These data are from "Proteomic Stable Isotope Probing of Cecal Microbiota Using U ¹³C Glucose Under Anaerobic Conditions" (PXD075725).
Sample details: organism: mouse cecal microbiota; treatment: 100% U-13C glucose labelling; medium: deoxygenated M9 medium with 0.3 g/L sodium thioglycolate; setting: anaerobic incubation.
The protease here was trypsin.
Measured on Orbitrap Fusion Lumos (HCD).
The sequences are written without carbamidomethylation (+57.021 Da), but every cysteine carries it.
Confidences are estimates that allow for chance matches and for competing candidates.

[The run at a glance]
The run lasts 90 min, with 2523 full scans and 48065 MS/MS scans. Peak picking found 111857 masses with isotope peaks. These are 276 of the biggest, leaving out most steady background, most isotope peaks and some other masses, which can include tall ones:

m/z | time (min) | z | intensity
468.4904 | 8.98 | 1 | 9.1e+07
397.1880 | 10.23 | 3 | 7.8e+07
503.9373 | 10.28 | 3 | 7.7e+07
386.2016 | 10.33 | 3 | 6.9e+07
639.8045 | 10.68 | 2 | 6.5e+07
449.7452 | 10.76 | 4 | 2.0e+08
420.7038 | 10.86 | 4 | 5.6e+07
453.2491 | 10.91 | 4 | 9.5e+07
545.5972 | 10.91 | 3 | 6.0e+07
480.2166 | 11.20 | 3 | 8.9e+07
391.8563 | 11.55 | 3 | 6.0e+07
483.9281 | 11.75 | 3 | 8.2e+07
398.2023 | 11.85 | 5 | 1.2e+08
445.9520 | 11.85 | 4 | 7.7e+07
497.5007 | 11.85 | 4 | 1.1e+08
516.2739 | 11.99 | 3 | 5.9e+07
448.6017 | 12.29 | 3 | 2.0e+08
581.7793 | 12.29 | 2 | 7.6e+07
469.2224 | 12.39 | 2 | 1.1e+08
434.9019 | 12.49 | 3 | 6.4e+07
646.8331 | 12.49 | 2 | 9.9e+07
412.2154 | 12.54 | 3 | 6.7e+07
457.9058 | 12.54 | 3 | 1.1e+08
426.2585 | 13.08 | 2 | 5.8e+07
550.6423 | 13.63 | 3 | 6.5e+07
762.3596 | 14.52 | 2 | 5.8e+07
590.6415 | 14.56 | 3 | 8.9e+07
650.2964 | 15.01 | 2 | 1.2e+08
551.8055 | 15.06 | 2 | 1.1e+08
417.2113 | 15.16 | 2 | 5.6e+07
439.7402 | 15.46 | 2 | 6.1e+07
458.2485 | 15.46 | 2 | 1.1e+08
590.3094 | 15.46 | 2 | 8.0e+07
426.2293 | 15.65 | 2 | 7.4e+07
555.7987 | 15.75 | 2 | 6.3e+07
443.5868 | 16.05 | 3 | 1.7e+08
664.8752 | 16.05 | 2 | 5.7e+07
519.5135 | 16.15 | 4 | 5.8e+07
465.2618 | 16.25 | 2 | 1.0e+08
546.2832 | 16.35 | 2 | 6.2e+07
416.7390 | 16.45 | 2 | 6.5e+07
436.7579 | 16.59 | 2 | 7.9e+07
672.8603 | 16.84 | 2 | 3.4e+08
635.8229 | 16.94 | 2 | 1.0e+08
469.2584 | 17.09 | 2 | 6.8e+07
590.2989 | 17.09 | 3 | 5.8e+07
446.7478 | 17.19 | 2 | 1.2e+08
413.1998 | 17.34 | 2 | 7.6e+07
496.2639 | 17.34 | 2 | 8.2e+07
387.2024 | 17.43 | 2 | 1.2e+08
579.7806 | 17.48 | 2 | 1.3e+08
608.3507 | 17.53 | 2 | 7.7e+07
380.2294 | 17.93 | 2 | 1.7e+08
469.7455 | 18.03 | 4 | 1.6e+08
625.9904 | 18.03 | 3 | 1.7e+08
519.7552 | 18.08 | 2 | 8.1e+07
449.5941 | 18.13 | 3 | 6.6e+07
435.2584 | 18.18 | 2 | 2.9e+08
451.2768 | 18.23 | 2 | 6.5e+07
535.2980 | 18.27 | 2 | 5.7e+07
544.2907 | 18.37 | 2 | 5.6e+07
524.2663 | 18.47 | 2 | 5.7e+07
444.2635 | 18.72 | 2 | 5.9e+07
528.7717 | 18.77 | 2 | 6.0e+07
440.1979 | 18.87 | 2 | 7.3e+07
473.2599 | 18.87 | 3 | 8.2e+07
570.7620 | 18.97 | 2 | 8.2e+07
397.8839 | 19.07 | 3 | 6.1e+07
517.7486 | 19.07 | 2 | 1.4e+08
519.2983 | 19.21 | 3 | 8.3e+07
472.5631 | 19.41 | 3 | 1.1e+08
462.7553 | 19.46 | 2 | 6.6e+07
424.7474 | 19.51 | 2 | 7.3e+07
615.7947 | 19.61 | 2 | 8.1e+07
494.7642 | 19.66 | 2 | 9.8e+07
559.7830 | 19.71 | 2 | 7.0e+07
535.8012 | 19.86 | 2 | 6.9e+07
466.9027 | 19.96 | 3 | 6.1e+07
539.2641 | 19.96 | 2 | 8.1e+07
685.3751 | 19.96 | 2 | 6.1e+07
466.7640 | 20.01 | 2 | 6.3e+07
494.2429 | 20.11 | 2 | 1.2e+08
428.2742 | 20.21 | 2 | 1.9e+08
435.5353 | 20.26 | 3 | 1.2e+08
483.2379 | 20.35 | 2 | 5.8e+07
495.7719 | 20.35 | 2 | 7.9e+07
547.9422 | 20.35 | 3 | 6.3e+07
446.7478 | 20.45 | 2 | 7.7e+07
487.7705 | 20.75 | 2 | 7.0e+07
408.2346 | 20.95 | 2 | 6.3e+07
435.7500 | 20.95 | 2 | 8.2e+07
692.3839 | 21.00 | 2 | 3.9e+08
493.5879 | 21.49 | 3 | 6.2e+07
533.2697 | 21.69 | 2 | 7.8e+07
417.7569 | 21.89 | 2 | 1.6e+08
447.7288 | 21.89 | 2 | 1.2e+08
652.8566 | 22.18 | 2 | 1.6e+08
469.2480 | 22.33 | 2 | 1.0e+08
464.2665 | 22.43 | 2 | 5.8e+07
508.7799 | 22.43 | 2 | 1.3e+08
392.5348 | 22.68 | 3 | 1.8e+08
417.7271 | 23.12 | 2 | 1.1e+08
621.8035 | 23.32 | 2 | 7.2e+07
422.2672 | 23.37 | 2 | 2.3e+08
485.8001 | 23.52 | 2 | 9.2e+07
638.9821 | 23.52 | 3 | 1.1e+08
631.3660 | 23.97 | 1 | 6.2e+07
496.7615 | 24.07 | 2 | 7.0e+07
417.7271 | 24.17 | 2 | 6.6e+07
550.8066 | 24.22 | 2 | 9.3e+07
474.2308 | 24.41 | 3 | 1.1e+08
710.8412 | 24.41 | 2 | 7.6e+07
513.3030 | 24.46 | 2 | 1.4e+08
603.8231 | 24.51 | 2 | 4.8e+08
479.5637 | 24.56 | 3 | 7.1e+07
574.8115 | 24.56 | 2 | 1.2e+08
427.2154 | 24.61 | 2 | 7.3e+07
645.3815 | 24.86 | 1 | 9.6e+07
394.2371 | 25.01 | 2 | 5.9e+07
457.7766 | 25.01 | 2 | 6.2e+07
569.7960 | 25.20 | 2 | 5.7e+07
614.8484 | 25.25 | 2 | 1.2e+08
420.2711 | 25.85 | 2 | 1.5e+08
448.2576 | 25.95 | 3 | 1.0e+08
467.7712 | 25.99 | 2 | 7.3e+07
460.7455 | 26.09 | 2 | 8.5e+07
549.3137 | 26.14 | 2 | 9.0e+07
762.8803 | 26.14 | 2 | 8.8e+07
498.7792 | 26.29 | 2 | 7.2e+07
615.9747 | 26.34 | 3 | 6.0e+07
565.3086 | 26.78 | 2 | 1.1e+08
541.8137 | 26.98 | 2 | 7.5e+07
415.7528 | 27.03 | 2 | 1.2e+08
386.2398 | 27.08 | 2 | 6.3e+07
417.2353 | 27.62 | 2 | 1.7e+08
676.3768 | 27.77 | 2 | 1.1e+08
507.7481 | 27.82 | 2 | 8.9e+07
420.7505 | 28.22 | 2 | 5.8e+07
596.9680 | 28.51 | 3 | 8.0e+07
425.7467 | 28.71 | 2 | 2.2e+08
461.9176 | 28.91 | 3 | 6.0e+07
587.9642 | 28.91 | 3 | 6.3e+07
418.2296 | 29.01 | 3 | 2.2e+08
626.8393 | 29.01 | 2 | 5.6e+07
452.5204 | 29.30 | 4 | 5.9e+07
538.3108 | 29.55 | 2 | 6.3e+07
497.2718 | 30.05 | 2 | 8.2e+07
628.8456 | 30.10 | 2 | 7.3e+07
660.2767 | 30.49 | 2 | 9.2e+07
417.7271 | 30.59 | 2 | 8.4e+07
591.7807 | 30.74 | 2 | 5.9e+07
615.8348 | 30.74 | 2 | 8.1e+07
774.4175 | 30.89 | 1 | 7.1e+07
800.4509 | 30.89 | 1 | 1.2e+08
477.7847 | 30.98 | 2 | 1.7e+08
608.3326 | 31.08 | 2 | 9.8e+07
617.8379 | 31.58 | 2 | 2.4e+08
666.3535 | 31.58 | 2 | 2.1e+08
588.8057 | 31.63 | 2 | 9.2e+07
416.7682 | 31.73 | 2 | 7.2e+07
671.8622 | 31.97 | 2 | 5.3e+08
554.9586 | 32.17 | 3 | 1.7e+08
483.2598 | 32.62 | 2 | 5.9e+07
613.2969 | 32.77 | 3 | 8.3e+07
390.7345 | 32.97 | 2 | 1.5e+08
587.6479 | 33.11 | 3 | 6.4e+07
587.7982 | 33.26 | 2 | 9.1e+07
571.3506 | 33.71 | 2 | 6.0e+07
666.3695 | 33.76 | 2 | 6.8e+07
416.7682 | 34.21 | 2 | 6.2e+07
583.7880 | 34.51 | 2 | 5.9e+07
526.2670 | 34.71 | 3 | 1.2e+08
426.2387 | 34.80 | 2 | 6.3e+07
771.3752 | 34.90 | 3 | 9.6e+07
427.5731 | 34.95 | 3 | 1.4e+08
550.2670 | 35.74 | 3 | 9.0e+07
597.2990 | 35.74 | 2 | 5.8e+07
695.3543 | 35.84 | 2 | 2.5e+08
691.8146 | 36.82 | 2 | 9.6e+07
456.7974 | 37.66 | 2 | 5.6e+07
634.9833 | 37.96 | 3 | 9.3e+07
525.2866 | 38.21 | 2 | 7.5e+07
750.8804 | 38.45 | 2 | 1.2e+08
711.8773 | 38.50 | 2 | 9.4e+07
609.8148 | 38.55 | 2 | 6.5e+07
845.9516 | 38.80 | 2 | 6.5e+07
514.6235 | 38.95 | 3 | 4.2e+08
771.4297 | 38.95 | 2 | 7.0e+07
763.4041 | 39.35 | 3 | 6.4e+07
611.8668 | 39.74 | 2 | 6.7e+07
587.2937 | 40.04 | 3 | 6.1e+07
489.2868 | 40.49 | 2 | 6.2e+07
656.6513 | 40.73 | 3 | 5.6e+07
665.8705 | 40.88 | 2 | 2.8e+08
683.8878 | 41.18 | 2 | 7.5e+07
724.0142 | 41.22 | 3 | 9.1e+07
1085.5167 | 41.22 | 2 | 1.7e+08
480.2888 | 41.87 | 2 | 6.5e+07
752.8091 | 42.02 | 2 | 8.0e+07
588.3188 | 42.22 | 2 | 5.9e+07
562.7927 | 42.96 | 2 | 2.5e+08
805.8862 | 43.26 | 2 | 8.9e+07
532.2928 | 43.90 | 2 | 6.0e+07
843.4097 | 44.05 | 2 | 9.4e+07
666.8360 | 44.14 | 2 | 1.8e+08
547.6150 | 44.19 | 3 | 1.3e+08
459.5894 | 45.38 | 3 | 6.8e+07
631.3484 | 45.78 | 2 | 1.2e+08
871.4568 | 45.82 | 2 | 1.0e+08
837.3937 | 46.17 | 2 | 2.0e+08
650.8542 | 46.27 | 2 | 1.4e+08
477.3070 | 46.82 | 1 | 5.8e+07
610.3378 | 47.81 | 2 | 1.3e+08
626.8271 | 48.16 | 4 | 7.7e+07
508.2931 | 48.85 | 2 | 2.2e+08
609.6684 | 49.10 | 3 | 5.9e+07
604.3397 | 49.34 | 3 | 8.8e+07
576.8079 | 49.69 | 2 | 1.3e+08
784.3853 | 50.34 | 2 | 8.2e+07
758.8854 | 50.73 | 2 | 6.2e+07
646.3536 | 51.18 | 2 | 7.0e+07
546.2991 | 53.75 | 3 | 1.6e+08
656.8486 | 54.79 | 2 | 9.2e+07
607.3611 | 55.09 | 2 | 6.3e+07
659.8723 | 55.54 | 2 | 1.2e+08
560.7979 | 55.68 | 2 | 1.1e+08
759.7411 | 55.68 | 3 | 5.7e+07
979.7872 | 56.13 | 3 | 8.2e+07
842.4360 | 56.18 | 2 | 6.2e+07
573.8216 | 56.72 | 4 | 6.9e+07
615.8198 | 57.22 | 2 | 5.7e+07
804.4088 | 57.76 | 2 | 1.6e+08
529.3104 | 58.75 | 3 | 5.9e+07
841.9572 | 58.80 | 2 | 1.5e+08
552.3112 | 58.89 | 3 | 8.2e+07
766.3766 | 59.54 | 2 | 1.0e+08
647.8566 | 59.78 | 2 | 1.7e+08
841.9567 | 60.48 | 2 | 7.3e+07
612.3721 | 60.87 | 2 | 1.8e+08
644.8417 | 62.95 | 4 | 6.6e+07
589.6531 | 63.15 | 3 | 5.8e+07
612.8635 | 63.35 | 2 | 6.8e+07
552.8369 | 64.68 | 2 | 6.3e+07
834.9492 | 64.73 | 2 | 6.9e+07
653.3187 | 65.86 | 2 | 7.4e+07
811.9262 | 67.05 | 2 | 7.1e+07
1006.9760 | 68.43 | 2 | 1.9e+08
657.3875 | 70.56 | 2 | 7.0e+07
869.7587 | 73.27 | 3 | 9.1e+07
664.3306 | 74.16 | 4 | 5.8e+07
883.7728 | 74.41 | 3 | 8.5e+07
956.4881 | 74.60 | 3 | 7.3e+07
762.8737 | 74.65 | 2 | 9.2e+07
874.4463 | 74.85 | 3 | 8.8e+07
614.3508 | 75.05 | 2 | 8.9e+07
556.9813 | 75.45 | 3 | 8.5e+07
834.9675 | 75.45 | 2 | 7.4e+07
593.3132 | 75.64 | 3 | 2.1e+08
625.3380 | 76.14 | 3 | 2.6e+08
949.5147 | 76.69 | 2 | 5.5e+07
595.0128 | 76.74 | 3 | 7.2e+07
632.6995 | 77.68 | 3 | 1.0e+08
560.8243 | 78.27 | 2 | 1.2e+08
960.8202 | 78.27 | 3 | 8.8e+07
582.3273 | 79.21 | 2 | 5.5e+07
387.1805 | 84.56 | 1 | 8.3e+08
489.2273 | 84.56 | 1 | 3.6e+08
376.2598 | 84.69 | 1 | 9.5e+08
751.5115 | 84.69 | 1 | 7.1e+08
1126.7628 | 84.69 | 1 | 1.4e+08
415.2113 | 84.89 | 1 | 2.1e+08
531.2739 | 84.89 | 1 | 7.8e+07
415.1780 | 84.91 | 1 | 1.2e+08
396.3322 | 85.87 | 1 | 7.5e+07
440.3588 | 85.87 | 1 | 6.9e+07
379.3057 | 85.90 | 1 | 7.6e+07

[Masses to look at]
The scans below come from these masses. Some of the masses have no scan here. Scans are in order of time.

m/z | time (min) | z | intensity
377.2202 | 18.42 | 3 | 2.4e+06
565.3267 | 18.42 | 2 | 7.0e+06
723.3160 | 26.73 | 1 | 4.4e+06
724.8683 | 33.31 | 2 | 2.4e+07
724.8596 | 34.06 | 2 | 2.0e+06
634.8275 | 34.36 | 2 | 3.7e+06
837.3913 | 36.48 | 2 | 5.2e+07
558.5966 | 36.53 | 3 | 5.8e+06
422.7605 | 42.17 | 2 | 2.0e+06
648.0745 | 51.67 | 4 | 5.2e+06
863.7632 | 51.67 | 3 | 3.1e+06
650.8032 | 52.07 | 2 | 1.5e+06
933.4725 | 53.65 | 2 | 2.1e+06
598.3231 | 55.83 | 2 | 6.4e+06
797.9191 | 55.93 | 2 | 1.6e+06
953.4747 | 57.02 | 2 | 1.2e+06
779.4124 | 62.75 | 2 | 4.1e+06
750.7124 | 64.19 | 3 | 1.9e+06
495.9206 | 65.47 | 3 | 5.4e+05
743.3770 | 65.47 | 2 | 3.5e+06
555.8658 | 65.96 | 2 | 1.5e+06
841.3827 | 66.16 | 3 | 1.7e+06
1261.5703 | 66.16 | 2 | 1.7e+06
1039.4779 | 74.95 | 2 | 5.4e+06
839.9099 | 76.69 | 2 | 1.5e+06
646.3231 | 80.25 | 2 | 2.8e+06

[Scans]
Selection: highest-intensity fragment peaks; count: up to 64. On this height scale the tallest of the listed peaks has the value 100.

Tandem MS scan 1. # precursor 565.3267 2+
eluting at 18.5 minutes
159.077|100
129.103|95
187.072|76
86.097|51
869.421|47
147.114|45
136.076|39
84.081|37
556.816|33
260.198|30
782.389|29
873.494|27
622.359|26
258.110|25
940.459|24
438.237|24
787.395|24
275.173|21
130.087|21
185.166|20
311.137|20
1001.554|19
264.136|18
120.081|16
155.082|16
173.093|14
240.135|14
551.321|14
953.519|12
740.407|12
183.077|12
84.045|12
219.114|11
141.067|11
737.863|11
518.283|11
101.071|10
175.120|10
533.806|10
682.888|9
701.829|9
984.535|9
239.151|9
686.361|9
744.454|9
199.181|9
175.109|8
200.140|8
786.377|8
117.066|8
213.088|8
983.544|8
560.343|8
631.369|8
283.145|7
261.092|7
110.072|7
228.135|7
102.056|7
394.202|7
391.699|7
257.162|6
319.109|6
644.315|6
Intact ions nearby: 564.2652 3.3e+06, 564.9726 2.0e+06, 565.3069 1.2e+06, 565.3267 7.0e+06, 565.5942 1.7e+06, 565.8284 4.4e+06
Possible identities:
#1 KQELIEEIK (firm)
Peak assignments: immonium E-18 at 84.045, immonium K-17 at 84.081, immonium L/I at 86.097, immonium Q at 101.071, immonium E at 102.056, y1-18 at 129.103, y1-17 at 130.087, y1 at 147.114, b2-18 at 239.151, b2-17 at 240.135, b2 at 257.162, y2 at 260.198, y4 at 518.283, precursor-17^2 at 556.816, y5 at 631.369, y6 at 744.454, y7 at 873.494, b8 at 983.544, y8-17 at 984.535, y8 at 1001.554
Probable co-eluting peptide: DAASCALYGAK (2+), giving b2 at 187.072, b3 at 258.110, y3 at 275.173, y4 at 438.237, y5 at 551.321, y6 at 622.359, y7 at 782.389, y8 at 869.421, y9 at 940.459

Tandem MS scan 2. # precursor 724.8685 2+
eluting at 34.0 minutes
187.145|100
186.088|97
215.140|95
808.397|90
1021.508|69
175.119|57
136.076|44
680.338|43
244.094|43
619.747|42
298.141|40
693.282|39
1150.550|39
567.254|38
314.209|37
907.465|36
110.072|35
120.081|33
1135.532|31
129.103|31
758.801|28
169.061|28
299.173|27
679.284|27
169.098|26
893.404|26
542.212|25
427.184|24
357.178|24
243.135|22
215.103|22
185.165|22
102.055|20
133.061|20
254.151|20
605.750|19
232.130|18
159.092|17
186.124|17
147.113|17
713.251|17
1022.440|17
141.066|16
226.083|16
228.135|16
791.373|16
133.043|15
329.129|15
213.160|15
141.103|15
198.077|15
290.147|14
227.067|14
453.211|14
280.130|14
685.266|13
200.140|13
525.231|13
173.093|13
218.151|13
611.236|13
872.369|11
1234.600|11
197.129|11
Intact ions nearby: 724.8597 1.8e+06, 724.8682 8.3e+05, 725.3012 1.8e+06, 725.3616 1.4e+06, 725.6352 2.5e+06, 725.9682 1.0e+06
Possible identities:
#1 ANLENVQLNYDR (good)
Peak assignments: immonium E at 102.055, immonium Y at 136.076, b2-17 at 169.061, y1 at 175.119, b2 at 186.088, y2 at 290.147, b3 at 299.173, int(NLE) at 357.178, y3 at 453.211, b5-17 at 525.231, y4 at 567.254, y5 at 680.338, y6-17 at 791.373, y6 at 808.397, y7 at 907.465, y8 at 1021.508, y9 at 1150.550

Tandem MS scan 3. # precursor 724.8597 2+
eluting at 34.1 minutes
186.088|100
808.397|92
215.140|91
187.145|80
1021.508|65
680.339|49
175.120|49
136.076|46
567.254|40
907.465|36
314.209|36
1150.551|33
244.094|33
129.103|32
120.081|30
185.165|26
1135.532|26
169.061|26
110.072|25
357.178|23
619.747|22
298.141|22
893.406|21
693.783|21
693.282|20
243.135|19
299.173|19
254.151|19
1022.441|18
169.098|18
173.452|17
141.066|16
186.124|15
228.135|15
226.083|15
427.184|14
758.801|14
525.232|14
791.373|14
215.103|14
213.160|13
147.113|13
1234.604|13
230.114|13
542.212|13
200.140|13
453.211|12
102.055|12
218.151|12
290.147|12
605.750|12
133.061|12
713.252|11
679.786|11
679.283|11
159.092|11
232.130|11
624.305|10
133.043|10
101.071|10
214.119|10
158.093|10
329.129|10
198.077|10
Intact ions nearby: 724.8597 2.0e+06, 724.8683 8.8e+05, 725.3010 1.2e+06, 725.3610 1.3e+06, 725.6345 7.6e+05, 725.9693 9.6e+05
Same precursor as scan 2 and at about the same time. The peaks in common include scan 2's y2, y3, y4, y5, y6, y7, y8 and y9.
Possible identities:
#1 ANLENVQLNYDR (firm)
Peak assignments: immonium Q at 101.071, immonium E at 102.055, immonium Y at 136.076, a2 at 158.093, b2-17 at 169.061, y1 at 175.120, b2 at 186.088, int(NV-28) at 186.124, int(NL-28) at 200.140, int(NV) at 214.119, int(LE-28) at 215.140, int(EN-18) at 226.083, int(NL) at 228.135, int(LE) at 243.135, int(EN) at 244.094, y2 at 290.147, b3 at 299.173, int(NLE) at 357.178, y3 at 453.211, b5-17 at 525.232, y4 at 567.254, b6-17 at 624.305, y5 at 680.339, y6-17 at 791.373, y6 at 808.397, y7 at 907.465, y8 at 1021.508, y9 at 1150.551

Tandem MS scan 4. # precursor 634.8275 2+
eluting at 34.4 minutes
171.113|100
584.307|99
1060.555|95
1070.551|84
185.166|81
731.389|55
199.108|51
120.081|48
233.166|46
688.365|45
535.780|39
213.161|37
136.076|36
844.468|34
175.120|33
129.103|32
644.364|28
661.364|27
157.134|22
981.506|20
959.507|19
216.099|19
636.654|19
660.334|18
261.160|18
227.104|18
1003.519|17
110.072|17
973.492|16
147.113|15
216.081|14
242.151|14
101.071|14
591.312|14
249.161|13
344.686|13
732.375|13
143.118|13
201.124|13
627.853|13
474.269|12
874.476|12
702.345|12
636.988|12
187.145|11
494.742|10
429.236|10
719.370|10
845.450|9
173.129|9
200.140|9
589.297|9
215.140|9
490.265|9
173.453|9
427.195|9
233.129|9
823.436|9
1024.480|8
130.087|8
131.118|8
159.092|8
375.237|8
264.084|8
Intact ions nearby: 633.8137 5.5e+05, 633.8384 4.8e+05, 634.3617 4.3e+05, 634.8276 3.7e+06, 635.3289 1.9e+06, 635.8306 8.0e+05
Possible identities: no reliable match

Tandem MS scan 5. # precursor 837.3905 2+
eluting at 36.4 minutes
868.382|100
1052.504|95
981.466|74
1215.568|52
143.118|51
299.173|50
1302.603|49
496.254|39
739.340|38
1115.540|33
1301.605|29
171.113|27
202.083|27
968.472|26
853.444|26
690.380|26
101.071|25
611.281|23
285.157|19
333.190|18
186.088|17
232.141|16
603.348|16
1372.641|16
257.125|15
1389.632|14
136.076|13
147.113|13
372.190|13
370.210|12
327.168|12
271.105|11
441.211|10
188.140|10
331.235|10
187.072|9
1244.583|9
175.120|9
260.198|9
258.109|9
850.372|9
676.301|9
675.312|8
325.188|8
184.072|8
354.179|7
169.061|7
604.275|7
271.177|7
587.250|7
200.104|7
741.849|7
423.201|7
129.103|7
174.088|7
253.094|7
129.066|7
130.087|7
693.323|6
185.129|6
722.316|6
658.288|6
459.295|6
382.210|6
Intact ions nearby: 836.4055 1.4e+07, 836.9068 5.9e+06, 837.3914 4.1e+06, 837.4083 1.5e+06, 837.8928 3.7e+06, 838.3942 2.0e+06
Possible identities:
#1 GLNSSYAIEQDYTGR (firm)
Peak assignments: immonium Q at 101.071, immonium Y at 136.076, a2 at 143.118, b2 at 171.113, int(NS-28) at 174.088, y1 at 175.120, int(NS-18) at 184.072, int(AI) at 185.129, int(NS) at 202.083, y2 at 232.141, int(EQ) at 258.109, b3 at 285.157, y3 at 333.190, b4-18 at 354.179, b4 at 372.190, b5-18 at 441.211, y4 at 496.254, b6-18 at 604.275, y5 at 611.281, b7-18 at 675.312, b7-17 at 676.301, b7 at 693.323, y6-17 at 722.316, y6 at 739.340, y7-18 at 850.372, y7 at 868.382, y8 at 981.466, y9 at 1052.504, y10 at 1215.568, y11 at 1302.603, y12 at 1389.632
Probable co-eluting peptide: IGQAGEFDYSGSQALK (2+), giving y1 at 147.113, y2 at 260.198, b3 at 299.173, y3 at 331.235, b4 at 370.210, y4 at 459.295, y6 at 603.348, y7 at 690.380, y8 at 853.444, y9 at 968.472, y10 at 1115.540, y11 at 1244.583, y12 at 1301.605, y13 at 1372.641

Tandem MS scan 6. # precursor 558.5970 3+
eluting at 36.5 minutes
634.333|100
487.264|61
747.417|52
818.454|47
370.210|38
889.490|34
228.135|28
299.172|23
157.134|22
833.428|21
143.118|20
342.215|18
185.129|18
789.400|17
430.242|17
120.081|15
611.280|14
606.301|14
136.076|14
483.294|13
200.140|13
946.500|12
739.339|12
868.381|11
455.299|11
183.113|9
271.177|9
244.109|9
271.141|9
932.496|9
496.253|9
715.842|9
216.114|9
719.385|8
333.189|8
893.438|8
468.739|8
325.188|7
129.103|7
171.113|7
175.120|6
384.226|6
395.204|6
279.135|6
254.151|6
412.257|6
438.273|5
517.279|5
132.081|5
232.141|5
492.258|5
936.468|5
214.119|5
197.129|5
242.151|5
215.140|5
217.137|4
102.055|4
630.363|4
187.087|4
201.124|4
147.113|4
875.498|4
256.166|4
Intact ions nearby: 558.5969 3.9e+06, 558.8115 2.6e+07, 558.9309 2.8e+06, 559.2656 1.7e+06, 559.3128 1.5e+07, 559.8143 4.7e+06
The same neutral mass as scan 5, in a different charge state and at about the same time. Shared peaks include that scan's b2, y1, y2, y3, y4, y5, y6 and y7.
Possible identities:
#1 GLNSSYAIEQDYTGR (good)
Peak assignments: immonium E at 102.055, immonium Y at 136.076, a2 at 143.118, b2 at 171.113, y1 at 175.120, y2 at 232.141, y3 at 333.189, y4 at 496.253, y5 at 611.280, y6 at 739.339, y7 at 868.381
Probable co-eluting peptide: AGVAAIFGPGTR (2+), giving b3 at 228.135, b4 at 299.172, b5 at 370.210, y4 at 430.242, b6 at 483.294, y5 at 487.264, b7 at 630.363, y6 at 634.333, y7 at 747.417, y8 at 818.454, y9 at 889.490

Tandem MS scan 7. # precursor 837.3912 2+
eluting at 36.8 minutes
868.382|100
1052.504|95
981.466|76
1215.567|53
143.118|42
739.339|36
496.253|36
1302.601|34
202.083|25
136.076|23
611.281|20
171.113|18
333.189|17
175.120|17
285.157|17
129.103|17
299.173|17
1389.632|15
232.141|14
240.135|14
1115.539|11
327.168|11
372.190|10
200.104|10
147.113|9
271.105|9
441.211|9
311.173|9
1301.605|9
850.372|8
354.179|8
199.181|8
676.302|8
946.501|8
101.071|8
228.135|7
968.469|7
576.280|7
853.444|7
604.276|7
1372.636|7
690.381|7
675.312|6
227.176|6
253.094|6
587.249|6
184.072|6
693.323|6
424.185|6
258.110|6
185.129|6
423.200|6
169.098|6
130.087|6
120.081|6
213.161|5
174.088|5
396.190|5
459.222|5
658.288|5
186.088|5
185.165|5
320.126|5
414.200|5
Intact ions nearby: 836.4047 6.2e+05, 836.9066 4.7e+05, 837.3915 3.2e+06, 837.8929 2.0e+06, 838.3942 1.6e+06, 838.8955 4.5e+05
Same neutral mass as scan 6, in a different charge state and at about the same time. Recurring here: scan 6's b2, y1, y2, y3, y4, y5, y6 and y7.
Possible identities:
#1 GLNSSYAIEQDYTGR (firm)
Peak assignments: immonium Q at 101.071, immonium Y at 136.076, a2 at 143.118, b2 at 171.113, int(NS-28) at 174.088, y1 at 175.120, int(NS-18) at 184.072, int(AI) at 185.129, int(NS) at 202.083, int(LN) at 228.135, y2 at 232.141, int(EQ) at 258.110, b3 at 285.157, y3 at 333.189, b4-18 at 354.179, b4 at 372.190, b5-18 at 441.211, b5 at 459.222, y4 at 496.253, b6-18 at 604.276, y5 at 611.281, b7-18 at 675.312, b7-17 at 676.302, b7 at 693.323, y6 at 739.339, y7-18 at 850.372, y7 at 868.382, y8 at 981.466, y9 at 1052.504, y10 at 1215.567, y11 at 1302.601, y12 at 1389.632
Probable co-eluting peptide: IGQAGEFDYSGSQALK (2+), giving y1 at 147.113, b3 at 299.173, y7 at 690.381, y8 at 853.444, y9 at 968.469, y10 at 1115.539, y12 at 1301.605, y13 at 1372.636

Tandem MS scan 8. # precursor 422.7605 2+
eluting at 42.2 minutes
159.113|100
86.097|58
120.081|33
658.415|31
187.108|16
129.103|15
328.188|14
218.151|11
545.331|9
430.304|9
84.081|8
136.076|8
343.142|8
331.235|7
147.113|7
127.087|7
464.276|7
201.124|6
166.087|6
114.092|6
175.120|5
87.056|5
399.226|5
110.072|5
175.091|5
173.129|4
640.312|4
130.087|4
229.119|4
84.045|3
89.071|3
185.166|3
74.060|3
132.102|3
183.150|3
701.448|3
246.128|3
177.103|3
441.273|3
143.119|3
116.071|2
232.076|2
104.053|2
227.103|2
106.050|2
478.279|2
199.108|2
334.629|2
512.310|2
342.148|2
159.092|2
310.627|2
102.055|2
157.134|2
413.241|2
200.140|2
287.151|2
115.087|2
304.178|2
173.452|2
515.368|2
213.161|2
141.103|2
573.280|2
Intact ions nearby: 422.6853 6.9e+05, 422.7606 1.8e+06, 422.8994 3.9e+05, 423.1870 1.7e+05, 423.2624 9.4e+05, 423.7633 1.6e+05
Possible identities:
#1 SVLDVLAK (firm)
Peak assignments: immonium K-17 at 84.081, immonium L/I at 86.097, y1-18 at 129.103, y1-17 at 130.087, y1 at 147.113, a2 at 159.113, int(VL-28) at 185.166, b2 at 187.108, y2-18 at 200.140, y2-17 at 201.124, int(VL) at 213.161, y2 at 218.151, int(LD) at 229.119, int(VLD) at 328.188, y3 at 331.235, int(DVLA) at 399.226, y4 at 430.304, int(LDVL) at 441.273, y5 at 545.331, y6 at 658.415

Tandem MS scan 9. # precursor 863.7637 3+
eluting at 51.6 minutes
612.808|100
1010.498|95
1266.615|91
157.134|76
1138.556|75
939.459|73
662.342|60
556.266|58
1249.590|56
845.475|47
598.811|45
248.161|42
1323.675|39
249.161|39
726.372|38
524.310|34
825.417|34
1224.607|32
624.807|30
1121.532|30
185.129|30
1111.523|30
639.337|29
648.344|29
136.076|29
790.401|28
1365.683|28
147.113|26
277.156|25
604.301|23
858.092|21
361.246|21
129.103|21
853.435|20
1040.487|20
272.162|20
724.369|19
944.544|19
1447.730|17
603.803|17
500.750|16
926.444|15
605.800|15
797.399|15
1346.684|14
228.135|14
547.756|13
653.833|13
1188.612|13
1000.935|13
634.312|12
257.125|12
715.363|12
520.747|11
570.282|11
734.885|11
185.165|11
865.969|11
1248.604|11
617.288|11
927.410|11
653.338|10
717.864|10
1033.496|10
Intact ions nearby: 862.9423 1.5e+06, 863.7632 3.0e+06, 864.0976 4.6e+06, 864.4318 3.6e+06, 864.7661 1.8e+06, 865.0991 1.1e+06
Possible identities:
#1 ALSMKHEEGQLVQQANWDYLTK (firm)
Peak assignments: y1-18 at 129.103, immonium Y at 136.076, y1 at 147.113, a2 at 157.134, b2 at 185.129, int(VQ) at 228.135, y2 at 248.161, int(QQ) at 257.125, b3 at 272.162, y3 at 361.246, y4 at 524.310, b10-17^2 at 547.756, b10^2 at 556.266, b11-18^2 at 603.803, b11-17^2 at 604.301, b11^2 at 612.808, y10-18^2 at 624.807, y5 at 639.337, b12-18^2 at 653.338, b12-17^2 at 653.833, b12^2 at 662.342, b13-17^2 at 717.864, b13^2 at 726.372, b14^2 at 790.401, b7 at 797.399, y6 at 825.417, precursor-17^3 at 858.092, b8 at 926.444, y7 at 939.459, y8 at 1010.498, b18^2 at 1033.496, b10 at 1111.523, y9-17 at 1121.532, y9 at 1138.556, b11 at 1224.607, y10-18 at 1248.604, y10-17 at 1249.590, y10 at 1266.615, b12 at 1323.675, y11 at 1365.683
Probable co-eluting peptide: IYTGTDEVGSELGAAIK (2+), giving b2 at 277.156, y9 at 845.475, y10 at 944.544, y12 at 1188.612, y14 at 1346.684, y15 at 1447.730

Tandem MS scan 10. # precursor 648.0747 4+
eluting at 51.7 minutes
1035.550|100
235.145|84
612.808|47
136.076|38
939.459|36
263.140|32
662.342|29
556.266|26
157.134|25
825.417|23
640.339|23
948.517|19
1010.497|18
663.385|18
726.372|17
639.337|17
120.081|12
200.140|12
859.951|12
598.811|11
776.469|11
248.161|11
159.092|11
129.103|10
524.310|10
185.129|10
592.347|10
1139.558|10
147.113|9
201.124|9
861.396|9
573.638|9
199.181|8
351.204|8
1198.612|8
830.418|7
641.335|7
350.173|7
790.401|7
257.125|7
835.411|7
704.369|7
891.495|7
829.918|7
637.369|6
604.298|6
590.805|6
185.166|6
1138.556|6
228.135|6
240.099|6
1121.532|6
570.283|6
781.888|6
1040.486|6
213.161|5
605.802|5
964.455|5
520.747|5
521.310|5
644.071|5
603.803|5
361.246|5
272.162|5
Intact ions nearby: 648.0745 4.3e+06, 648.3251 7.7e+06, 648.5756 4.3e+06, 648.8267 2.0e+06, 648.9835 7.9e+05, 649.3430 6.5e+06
The same neutral mass as scan 9, in a different charge state and at about the same time. The peaks in common include scan 9's y2, y3, y4, y5, y6, y7, y8 and y9.
Possible identities:
#1 ALSMKHEEGQLVQQANWDYLTK (firm)
Peak assignments: y1-18 at 129.103, immonium Y at 136.076, y1 at 147.113, a2 at 157.134, immonium W at 159.092, b2 at 185.129, int(LV-28) at 185.166, int(VQ-28) at 200.140, int(LS) at 201.124, int(LV) at 213.161, int(VQ) at 228.135, y2 at 248.161, int(QQ) at 257.125, b3 at 272.162, y3 at 361.246, y4 at 524.310, b10^2 at 556.266, b11-18^2 at 603.803, b11-17^2 at 604.298, b11^2 at 612.808, y5 at 639.337, b12^2 at 662.342, b13^2 at 726.372, b14-17^2 at 781.888, b14^2 at 790.401, y6 at 825.417, y7 at 939.459, y8 at 1010.497, y9-17 at 1121.532, y9 at 1138.556

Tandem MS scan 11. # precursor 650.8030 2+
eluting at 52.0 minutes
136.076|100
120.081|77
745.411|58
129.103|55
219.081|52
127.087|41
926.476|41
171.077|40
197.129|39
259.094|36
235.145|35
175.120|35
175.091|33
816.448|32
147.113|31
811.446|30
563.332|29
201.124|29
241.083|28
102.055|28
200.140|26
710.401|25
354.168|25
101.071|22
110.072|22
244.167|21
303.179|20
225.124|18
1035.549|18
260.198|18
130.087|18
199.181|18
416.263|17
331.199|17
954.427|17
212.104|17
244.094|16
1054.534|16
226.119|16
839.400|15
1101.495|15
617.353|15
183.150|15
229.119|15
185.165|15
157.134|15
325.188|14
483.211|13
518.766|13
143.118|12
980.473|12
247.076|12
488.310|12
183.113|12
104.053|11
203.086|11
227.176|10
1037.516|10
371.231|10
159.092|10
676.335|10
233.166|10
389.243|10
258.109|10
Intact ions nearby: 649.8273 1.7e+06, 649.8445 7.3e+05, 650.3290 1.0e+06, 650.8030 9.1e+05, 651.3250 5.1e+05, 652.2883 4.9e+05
Possible identities:
#1 DMQDTFFIQR (firm)
Peak assignments: immonium Q at 101.071, immonium M at 104.053, immonium F at 120.081, y1 at 175.120, a2 at 219.081, b2 at 247.076, y2 at 303.179, y3 at 416.263, y8-18^2 at 518.766, y4 at 563.332, y5 at 710.401, y6 at 811.446, y7 at 926.476, y8-17 at 1037.516, y8 at 1054.534

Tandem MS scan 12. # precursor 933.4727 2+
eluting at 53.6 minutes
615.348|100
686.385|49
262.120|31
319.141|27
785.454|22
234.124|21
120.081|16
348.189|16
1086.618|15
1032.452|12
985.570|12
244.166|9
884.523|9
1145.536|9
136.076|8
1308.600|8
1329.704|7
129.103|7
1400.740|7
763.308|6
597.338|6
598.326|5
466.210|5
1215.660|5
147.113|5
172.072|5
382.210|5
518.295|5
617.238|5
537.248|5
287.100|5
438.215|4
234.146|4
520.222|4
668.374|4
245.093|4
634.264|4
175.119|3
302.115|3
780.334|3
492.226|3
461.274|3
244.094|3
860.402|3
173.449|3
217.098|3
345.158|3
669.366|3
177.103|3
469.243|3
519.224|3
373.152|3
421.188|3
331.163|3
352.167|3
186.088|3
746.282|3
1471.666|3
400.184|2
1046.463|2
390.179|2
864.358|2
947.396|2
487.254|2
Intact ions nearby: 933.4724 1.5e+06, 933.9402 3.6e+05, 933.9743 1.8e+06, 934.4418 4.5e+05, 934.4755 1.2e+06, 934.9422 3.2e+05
Possible identities:
#1 NFGFANETTVVAPGINSK (firm)
Peak assignments: immonium F at 120.081, y1-18 at 129.103, y1 at 147.113, int(AN) at 186.088, a2 at 234.124, y2 at 234.146, int(NE) at 244.094, b2-17 at 245.093, b2 at 262.120, b3-17 at 302.115, b3 at 319.141, y3-17 at 331.163, y3 at 348.189, int(FGF) at 352.167, int(PGIN) at 382.210, int(GFAN) at 390.179, a4 at 438.215, y4 at 461.274, b4 at 466.210, int(PGINS) at 469.243, y5 at 518.295, b5-17 at 520.222, b5 at 537.248, y6-18 at 597.338, y6-17 at 598.326, y6 at 615.348, b6-17 at 634.264, y7-18 at 668.374, y7 at 686.385, b7-17 at 763.308, b7 at 780.334, y8 at 785.454, b8-17 at 864.358, y9 at 884.523, y10 at 985.570, y11 at 1086.618, y12 at 1215.660, y13 at 1329.704, y14 at 1400.740

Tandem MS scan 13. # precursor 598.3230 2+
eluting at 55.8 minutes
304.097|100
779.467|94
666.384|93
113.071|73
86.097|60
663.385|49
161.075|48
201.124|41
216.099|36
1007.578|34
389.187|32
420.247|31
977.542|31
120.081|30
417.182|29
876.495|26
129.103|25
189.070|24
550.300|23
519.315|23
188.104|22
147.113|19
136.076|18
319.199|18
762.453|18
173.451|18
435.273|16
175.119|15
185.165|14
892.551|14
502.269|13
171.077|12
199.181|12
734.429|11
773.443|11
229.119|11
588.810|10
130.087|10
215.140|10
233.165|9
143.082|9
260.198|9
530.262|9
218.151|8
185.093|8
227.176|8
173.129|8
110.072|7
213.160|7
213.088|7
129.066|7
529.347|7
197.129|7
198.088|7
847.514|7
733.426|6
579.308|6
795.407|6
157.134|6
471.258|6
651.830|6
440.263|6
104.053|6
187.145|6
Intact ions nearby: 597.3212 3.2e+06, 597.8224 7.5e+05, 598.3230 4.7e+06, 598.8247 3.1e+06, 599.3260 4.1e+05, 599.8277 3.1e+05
Possible identities:
#1 GMDIIFVTTAK (firm)
Peak assignments: immonium L/I at 86.097, immonium M at 104.053, immonium F at 120.081, y1-18 at 129.103, y1-17 at 130.087, y1 at 147.113, a2 at 161.075, b2 at 189.070, int(II-28) at 199.181, y2-17 at 201.124, y2 at 218.151, int(II) at 227.176, int(DI) at 229.119, b3 at 304.097, y3 at 319.199, a4 at 389.187, b4 at 417.182, y4 at 420.247, a5 at 502.269, y5 at 519.315, b5 at 530.262, y6 at 666.384, y7 at 779.467, y8 at 892.551, y9 at 1007.578
Probable co-eluting peptide: NTTNVIDFLR (2+), giving y1 at 175.119, b2 at 216.099, y3 at 435.273, y4 at 550.300, y5 at 663.385, y6 at 762.453, y7 at 876.495, y8 at 977.542

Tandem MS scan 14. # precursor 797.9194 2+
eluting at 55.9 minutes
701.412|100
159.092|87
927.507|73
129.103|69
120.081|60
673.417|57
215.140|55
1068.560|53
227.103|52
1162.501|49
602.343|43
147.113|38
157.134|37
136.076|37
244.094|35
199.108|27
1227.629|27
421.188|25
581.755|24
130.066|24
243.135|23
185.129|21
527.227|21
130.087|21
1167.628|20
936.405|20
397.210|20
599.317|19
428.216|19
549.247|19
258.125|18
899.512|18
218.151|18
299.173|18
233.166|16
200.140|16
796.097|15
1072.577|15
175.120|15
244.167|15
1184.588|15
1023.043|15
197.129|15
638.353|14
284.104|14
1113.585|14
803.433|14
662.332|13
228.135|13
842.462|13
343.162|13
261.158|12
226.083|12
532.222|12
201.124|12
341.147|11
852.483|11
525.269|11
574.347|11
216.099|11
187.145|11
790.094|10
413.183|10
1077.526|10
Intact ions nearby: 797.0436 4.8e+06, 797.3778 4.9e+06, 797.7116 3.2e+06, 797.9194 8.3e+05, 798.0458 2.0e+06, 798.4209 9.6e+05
Possible identities:
#1 ALNEVSETLLQSYK (firm)
Peak assignments: y1-18 at 129.103, y1-17 at 130.087, immonium Y at 136.076, y1 at 147.113, a2 at 157.134, b2 at 185.129, b3 at 299.173, y3 at 397.210, b4 at 428.216, y4 at 525.269, y5 at 638.353, y7 at 852.483, y9 at 1068.560, y10 at 1167.628
Probable co-eluting peptide: RGVAAFVPEWNPENCIQCNK (3+), giving y2 at 261.158, y3 at 421.188, y4 at 549.247, b6 at 602.343, y5 at 662.332, b7 at 701.412, b9 at 927.507, y7 at 936.405, b10 at 1113.585, y9 at 1162.501, b11 at 1227.629

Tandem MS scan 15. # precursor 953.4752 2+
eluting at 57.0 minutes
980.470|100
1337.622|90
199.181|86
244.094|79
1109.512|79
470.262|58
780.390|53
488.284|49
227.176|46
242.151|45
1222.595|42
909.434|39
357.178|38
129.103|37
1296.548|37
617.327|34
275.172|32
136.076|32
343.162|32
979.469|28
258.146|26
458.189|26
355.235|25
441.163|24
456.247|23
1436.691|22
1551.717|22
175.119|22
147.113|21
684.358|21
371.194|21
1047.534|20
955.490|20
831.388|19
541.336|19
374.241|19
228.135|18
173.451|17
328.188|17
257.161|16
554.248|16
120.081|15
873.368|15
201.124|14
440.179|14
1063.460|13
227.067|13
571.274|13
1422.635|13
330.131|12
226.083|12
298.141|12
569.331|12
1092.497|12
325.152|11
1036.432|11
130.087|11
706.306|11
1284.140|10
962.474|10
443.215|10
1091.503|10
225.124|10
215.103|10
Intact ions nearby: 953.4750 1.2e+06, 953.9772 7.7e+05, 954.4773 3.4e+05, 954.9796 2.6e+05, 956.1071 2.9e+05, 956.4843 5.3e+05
Possible identities:
#1 LLQDVDLEAEYENVQK (firm)
Peak assignments: y1-18 at 129.103, y1-17 at 130.087, immonium Y at 136.076, y1 at 147.113, a2 at 199.181, int(DV) at 215.103, b2 at 227.176, int(VQ) at 228.135, int(LQ) at 242.151, int(QD) at 244.094, y2-18 at 257.161, y2-17 at 258.146, y2 at 275.172, int(VDL) at 328.188, int(DVD) at 330.131, int(QDV) at 343.162, b3 at 355.235, int(LQD) at 357.178, y3 at 374.241, int(DVDL) at 443.215, int(LQDV) at 456.247, int(QDVD) at 458.189, b4 at 470.262, y4 at 488.284, a5 at 541.336, b5 at 569.331, y5 at 617.327, b6 at 684.358, y6 at 780.390, y14-18^2 at 831.388, y7 at 909.434, y8 at 980.470, y9-18 at 1091.503, y9-17 at 1092.497, y9 at 1109.512, y10 at 1222.595, y11 at 1337.622, y12 at 1436.691, y13 at 1551.717

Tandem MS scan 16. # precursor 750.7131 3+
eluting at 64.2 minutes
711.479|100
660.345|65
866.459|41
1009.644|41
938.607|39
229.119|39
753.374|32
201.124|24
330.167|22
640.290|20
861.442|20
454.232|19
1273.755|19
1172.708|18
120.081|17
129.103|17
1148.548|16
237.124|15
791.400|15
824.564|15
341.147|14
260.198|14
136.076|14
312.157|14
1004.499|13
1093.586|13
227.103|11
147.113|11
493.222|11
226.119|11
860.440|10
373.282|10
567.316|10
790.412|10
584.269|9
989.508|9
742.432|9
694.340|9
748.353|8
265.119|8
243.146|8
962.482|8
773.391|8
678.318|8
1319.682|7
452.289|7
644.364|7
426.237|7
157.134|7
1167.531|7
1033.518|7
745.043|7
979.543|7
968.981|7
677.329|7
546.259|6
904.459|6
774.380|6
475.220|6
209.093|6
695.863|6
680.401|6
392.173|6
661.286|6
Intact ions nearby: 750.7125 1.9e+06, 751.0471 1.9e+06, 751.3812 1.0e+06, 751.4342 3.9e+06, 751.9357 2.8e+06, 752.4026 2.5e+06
Possible identities:
#1 NKAESFIAQIDATLEDNKDK (firm)
Peak assignments: immonium F at 120.081, y1-18 at 129.103, y1 at 147.113, b2-17 at 226.119, b2 at 243.146, b6 at 677.329, precursor-17^3 at 745.043, y6 at 748.353, b7-17 at 773.391, b7 at 790.412, b8 at 861.442, y16^2 at 904.459, y8 at 962.482, y17^2 at 968.981, b9 at 989.508, y18^2 at 1004.499, y9 at 1033.518, y10 at 1148.548

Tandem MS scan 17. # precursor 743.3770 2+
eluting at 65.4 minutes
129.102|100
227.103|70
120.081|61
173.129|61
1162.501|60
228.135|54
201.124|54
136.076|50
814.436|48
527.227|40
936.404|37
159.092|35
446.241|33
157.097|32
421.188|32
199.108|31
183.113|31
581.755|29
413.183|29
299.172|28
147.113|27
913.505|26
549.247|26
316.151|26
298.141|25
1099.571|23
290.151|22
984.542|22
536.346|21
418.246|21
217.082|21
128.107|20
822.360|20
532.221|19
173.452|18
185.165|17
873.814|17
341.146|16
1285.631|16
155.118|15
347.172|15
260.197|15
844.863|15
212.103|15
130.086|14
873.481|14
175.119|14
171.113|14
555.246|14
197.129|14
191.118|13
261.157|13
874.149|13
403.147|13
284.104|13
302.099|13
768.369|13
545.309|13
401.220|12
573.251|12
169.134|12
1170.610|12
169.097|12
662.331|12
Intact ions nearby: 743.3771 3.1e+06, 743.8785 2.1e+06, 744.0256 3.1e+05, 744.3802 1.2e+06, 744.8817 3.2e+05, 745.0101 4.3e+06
Possible identities:
#1 VTDADAVYDYLIK (firm)
Peak assignments: y1-18 at 129.102, y1-17 at 130.086, immonium Y at 136.076, y1 at 147.113, a2 at 173.129, b2-18 at 183.113, b2 at 201.124, y2 at 260.197, b3-18 at 298.141, int(DAD) at 302.099, b3 at 316.151, int(TDAD) at 403.147, y4 at 536.346, b6-18 at 555.246, b6 at 573.251, y6 at 814.436, y7 at 913.505, y8 at 984.542, y9 at 1099.571, y10 at 1170.610, y11 at 1285.631

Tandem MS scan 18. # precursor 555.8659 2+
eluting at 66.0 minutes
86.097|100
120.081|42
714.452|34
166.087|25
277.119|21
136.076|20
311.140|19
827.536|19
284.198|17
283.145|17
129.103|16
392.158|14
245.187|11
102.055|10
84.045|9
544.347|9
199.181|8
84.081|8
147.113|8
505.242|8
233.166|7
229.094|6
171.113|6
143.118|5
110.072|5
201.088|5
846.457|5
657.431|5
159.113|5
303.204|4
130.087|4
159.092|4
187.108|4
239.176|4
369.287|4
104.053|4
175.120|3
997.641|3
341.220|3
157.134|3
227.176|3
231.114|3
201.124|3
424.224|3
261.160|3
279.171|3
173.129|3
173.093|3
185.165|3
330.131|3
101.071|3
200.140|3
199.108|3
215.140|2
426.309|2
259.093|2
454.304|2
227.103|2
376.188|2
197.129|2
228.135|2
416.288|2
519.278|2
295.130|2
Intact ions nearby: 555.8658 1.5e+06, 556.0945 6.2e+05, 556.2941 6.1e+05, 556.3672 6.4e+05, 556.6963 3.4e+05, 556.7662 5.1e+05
Possible identities:
#1 IGLGVILNLAK (tentative)
#2 K(+42.01)IGIVILAGGK (speculative)
Peak assignments under the best match: immonium K-17 at 84.081, immonium L/I at 86.097, y1-18 at 129.103, y1-17 at 130.087, a2 at 143.118, y1 at 147.113, b2 at 171.113, y2-18 at 200.140, y2-17 at 201.124, int(GLG) at 228.135, b3 at 284.198, b4 at 341.220, int(ILNL) at 454.304, y8 at 827.536, y10 at 997.641

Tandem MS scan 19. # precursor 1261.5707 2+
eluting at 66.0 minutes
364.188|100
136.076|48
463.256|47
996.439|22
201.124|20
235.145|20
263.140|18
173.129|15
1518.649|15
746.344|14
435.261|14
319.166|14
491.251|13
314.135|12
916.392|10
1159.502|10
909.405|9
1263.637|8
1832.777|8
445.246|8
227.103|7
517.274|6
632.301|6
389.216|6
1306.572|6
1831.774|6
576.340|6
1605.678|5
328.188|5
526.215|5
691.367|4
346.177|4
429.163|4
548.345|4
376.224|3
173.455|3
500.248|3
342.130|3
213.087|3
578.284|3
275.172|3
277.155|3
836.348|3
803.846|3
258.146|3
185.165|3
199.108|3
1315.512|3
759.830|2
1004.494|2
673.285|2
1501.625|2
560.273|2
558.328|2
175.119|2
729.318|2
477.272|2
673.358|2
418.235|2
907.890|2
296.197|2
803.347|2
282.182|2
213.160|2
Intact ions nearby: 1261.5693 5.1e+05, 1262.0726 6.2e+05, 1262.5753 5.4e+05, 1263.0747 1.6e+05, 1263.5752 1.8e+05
Possible identities:
#1 SLYVIDPESPDFYSYNDQNQK (firm)
Peak assignments: immonium Y at 136.076, a2 at 173.129, int(VI-28) at 185.165, int(PE-28) at 199.108, b2 at 201.124, int(DP) at 213.087, int(VI) at 213.160, int(PE) at 227.103, int(YV-28) at 235.145, y2-17 at 258.146, int(YV) at 263.140, y2 at 275.172, int(LY) at 277.155, int(PES) at 314.135, int(VID) at 328.188, int(DPE) at 342.130, b3-18 at 346.177, b3 at 364.188, int(LYV) at 376.224, y3 at 389.216, int(DPES) at 429.163, a4 at 435.261, b4-18 at 445.246, b4 at 463.256, int(YVID) at 491.251, y4-17 at 500.248, y4 at 517.274, int(PESPD) at 526.215, a5 at 548.345, b5-18 at 558.328, b5 at 576.340, y5 at 632.301, int(PESPDF) at 673.285, b6-18 at 673.358, b6 at 691.367, y6-17 at 729.318, y6 at 746.344, y12^2 at 759.830, y13^2 at 803.347, y13^2 iso1 at 803.846, y7 at 909.405, y15^2 at 916.392, y8 at 996.439, b9 at 1004.494, y9 at 1159.502, y10 at 1306.572, y12-17 at 1501.625, y12 at 1518.649, y13 at 1605.678, y15 at 1831.774, y15 iso1 at 1832.777

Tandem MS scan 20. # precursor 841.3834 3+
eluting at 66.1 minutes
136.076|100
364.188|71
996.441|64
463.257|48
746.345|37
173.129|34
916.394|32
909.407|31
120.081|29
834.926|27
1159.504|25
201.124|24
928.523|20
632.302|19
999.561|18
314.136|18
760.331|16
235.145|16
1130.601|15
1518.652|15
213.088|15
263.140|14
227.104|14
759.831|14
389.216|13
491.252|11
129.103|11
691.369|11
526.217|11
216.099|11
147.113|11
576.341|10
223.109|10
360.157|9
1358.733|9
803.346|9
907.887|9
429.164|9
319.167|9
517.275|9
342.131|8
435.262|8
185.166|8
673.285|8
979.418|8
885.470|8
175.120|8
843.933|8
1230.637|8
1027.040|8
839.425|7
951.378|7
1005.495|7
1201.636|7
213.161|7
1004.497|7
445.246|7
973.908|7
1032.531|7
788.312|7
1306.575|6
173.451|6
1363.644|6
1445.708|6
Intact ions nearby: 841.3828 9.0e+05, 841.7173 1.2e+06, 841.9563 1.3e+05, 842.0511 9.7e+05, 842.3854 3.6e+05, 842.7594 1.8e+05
Same neutral mass as scan 19, at another charge and at about the same time. The peaks in common include scan 19's y7, y8, y9, y10, y12, y12^2, y13^2 and y15^2.
Possible identities:
#1 SLYVIDPESPDFYSYNDQNQK (firm)
Peak assignments: immonium F at 120.081, y1-18 at 129.103, immonium Y at 136.076, y1 at 147.113, a2 at 173.129, int(VI-28) at 185.166, b2 at 201.124, int(DP) at 213.088, int(VI) at 213.161, int(PE) at 227.104, int(YV-28) at 235.145, int(YV) at 263.140, int(PES) at 314.136, int(DPE) at 342.131, int(PDF) at 360.157, b3 at 364.188, y3 at 389.216, int(DPES) at 429.164, a4 at 435.262, b4-18 at 445.246, b4 at 463.257, int(YVID) at 491.252, y4 at 517.275, int(PESPD) at 526.217, b5 at 576.341, y5 at 632.302, int(PESPDF) at 673.285, b6 at 691.369, y6 at 746.345, y12^2 at 759.831, y12^2 iso1 at 760.331, y13^2 at 803.346, y15-17^2 at 907.887, y7 at 909.407, y15^2 at 916.394, y16^2 at 973.908, y8-17 at 979.418, y8 at 996.441, b9 at 1004.497, b9 iso1 at 1005.495, y9 at 1159.504, y10 at 1306.575, b12 at 1363.644, y12 at 1518.652

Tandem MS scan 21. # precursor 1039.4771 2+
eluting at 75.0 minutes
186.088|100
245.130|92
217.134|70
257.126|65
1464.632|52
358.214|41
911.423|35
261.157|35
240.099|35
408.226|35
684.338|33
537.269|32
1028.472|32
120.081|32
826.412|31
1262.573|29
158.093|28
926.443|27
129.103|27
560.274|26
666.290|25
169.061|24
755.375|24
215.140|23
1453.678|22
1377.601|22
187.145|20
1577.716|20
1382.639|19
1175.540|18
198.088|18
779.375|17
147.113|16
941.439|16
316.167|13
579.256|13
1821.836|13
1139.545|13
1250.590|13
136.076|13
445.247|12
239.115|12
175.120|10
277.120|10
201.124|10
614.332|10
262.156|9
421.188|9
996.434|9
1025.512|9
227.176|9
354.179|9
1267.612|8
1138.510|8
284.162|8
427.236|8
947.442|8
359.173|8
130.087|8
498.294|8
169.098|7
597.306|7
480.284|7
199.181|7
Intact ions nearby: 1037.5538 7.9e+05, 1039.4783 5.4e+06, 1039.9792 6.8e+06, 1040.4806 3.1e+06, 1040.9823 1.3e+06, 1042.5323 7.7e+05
Possible identities:
#1 NAAPFLSDSFSDAAFEFNK (firm)
Peak assignments: immonium F at 120.081, y1-18 at 129.103, y1-17 at 130.087, y1 at 147.113, a2 at 158.093, b2-17 at 169.061, int(AP) at 169.098, b2 at 186.088, int(LS) at 201.124, int(PF-28) at 217.134, b3-18 at 239.115, b3-17 at 240.099, int(PF) at 245.130, b3 at 257.126, y2 at 261.157, int(FE) at 277.120, int(APF) at 316.167, b4 at 354.179, int(PFL) at 358.214, y3 at 408.226, int(PFLS) at 445.247, y4 at 537.269, int(PFLSD) at 560.274, b6-17 at 597.306, b6 at 614.332, y5 at 684.338, y6 at 755.375, y7 at 826.412, y16^2 at 911.423, y8 at 941.439, y9 at 1028.472, y10 at 1175.540, y11 at 1262.573, y12 at 1377.601, y13 at 1464.632, y14 at 1577.716, y16 at 1821.836

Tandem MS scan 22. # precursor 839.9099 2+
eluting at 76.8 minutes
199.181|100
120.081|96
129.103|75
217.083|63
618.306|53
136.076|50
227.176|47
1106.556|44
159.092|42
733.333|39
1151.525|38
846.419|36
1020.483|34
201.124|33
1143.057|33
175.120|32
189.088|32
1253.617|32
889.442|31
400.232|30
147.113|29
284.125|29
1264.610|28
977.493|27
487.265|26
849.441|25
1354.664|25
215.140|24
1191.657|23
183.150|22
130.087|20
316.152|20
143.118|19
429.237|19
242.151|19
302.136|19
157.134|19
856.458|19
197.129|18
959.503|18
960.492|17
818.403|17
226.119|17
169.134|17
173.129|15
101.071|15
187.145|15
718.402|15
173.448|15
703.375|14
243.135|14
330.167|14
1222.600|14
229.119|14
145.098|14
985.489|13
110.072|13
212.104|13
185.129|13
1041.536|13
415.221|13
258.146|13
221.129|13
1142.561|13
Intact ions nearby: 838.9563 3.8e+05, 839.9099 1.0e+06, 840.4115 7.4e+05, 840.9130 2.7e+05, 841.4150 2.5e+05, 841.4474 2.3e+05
Possible identities:
#1 ETAILMMADAVEAASR (good)
Peak assignments: y1 at 175.120, b3-18 at 284.125, b3 at 302.136, b4 at 415.221, y7 at 703.375, y8 at 818.403, y9 at 889.442, y10 at 1020.483, y11 at 1151.525, y12 at 1264.610

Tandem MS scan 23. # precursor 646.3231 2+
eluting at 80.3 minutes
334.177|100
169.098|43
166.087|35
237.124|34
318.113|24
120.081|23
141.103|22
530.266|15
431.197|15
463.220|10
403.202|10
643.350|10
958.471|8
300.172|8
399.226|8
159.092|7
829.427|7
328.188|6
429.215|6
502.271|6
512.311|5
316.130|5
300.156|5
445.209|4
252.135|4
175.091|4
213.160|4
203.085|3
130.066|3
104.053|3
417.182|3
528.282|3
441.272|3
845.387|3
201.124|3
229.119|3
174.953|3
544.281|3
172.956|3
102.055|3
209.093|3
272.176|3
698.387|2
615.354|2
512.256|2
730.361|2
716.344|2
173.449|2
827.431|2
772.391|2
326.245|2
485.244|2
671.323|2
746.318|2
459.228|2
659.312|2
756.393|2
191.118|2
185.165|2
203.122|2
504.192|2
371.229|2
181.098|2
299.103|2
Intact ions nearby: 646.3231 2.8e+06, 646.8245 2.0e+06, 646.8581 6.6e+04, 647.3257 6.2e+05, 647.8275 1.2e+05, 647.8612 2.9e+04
Possible identities:
#1 MADLVLWEPAF (firm)
Peak assignments: immonium E at 102.055, immonium M at 104.053, immonium F at 120.081, int(PA-28) at 141.103, immonium W at 159.092, y1 at 166.087, int(PA) at 169.098, a2 at 175.091, int(LV-28) at 185.165, int(DL-28) at 201.124, b2 at 203.085, int(LV) at 213.160, int(DL) at 229.119, y2 at 237.124, int(LW-28) at 272.176, int(ADL) at 300.156, int(LW) at 300.172, int(WE) at 316.130, b3 at 318.113, int(LVL) at 326.245, int(DLV) at 328.188, y3 at 334.177, int(ADLV) at 399.226, a4 at 403.202, int(LWE) at 429.215, b4 at 431.197, int(DLVL) at 441.272, y4-18 at 445.209, y4 at 463.220, a5 at 502.271, b5-18 at 512.256, int(VLWE) at 528.282, b5 at 530.266, a6 at 615.354, b6 at 643.350, b7 at 829.427, b8 at 958.471

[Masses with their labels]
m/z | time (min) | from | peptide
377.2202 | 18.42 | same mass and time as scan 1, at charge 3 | KQELIEEIK
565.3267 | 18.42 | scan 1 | KQELIEEIK
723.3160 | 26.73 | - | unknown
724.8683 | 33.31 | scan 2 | ANLENVQLNYDR
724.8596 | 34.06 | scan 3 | ANLENVQLNYDR
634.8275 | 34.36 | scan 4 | unknown
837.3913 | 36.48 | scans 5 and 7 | GLNSSYAIEQDYTGR
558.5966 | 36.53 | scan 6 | GLNSSYAIEQDYTGR
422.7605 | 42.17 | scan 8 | SVLDVLAK
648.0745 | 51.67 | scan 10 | ALSMKHEEGQLVQQANWDYLTK
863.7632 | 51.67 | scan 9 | ALSMKHEEGQLVQQANWDYLTK
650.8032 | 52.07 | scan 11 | DMQDTFFIQR
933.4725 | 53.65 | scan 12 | NFGFANETTVVAPGINSK
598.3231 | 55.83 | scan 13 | GMDIIFVTTAK
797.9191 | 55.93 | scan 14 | ALNEVSETLLQSYK
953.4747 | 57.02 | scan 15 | LLQDVDLEAEYENVQK
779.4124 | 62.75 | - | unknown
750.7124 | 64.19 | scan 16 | NKAESFIAQIDATLEDNKDK
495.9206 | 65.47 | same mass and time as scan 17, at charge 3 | VTDADAVYDYLIK
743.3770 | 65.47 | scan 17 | VTDADAVYDYLIK
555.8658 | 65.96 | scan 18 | IGLGVILNLAK (uncertain)
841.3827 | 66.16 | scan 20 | SLYVIDPESPDFYSYNDQNQK
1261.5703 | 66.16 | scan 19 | SLYVIDPESPDFYSYNDQNQK
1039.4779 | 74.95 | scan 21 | NAAPFLSDSFSDAAFEFNK
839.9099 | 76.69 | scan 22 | ETAILMMADAVEAASR
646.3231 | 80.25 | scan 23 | MADLVLWEPAF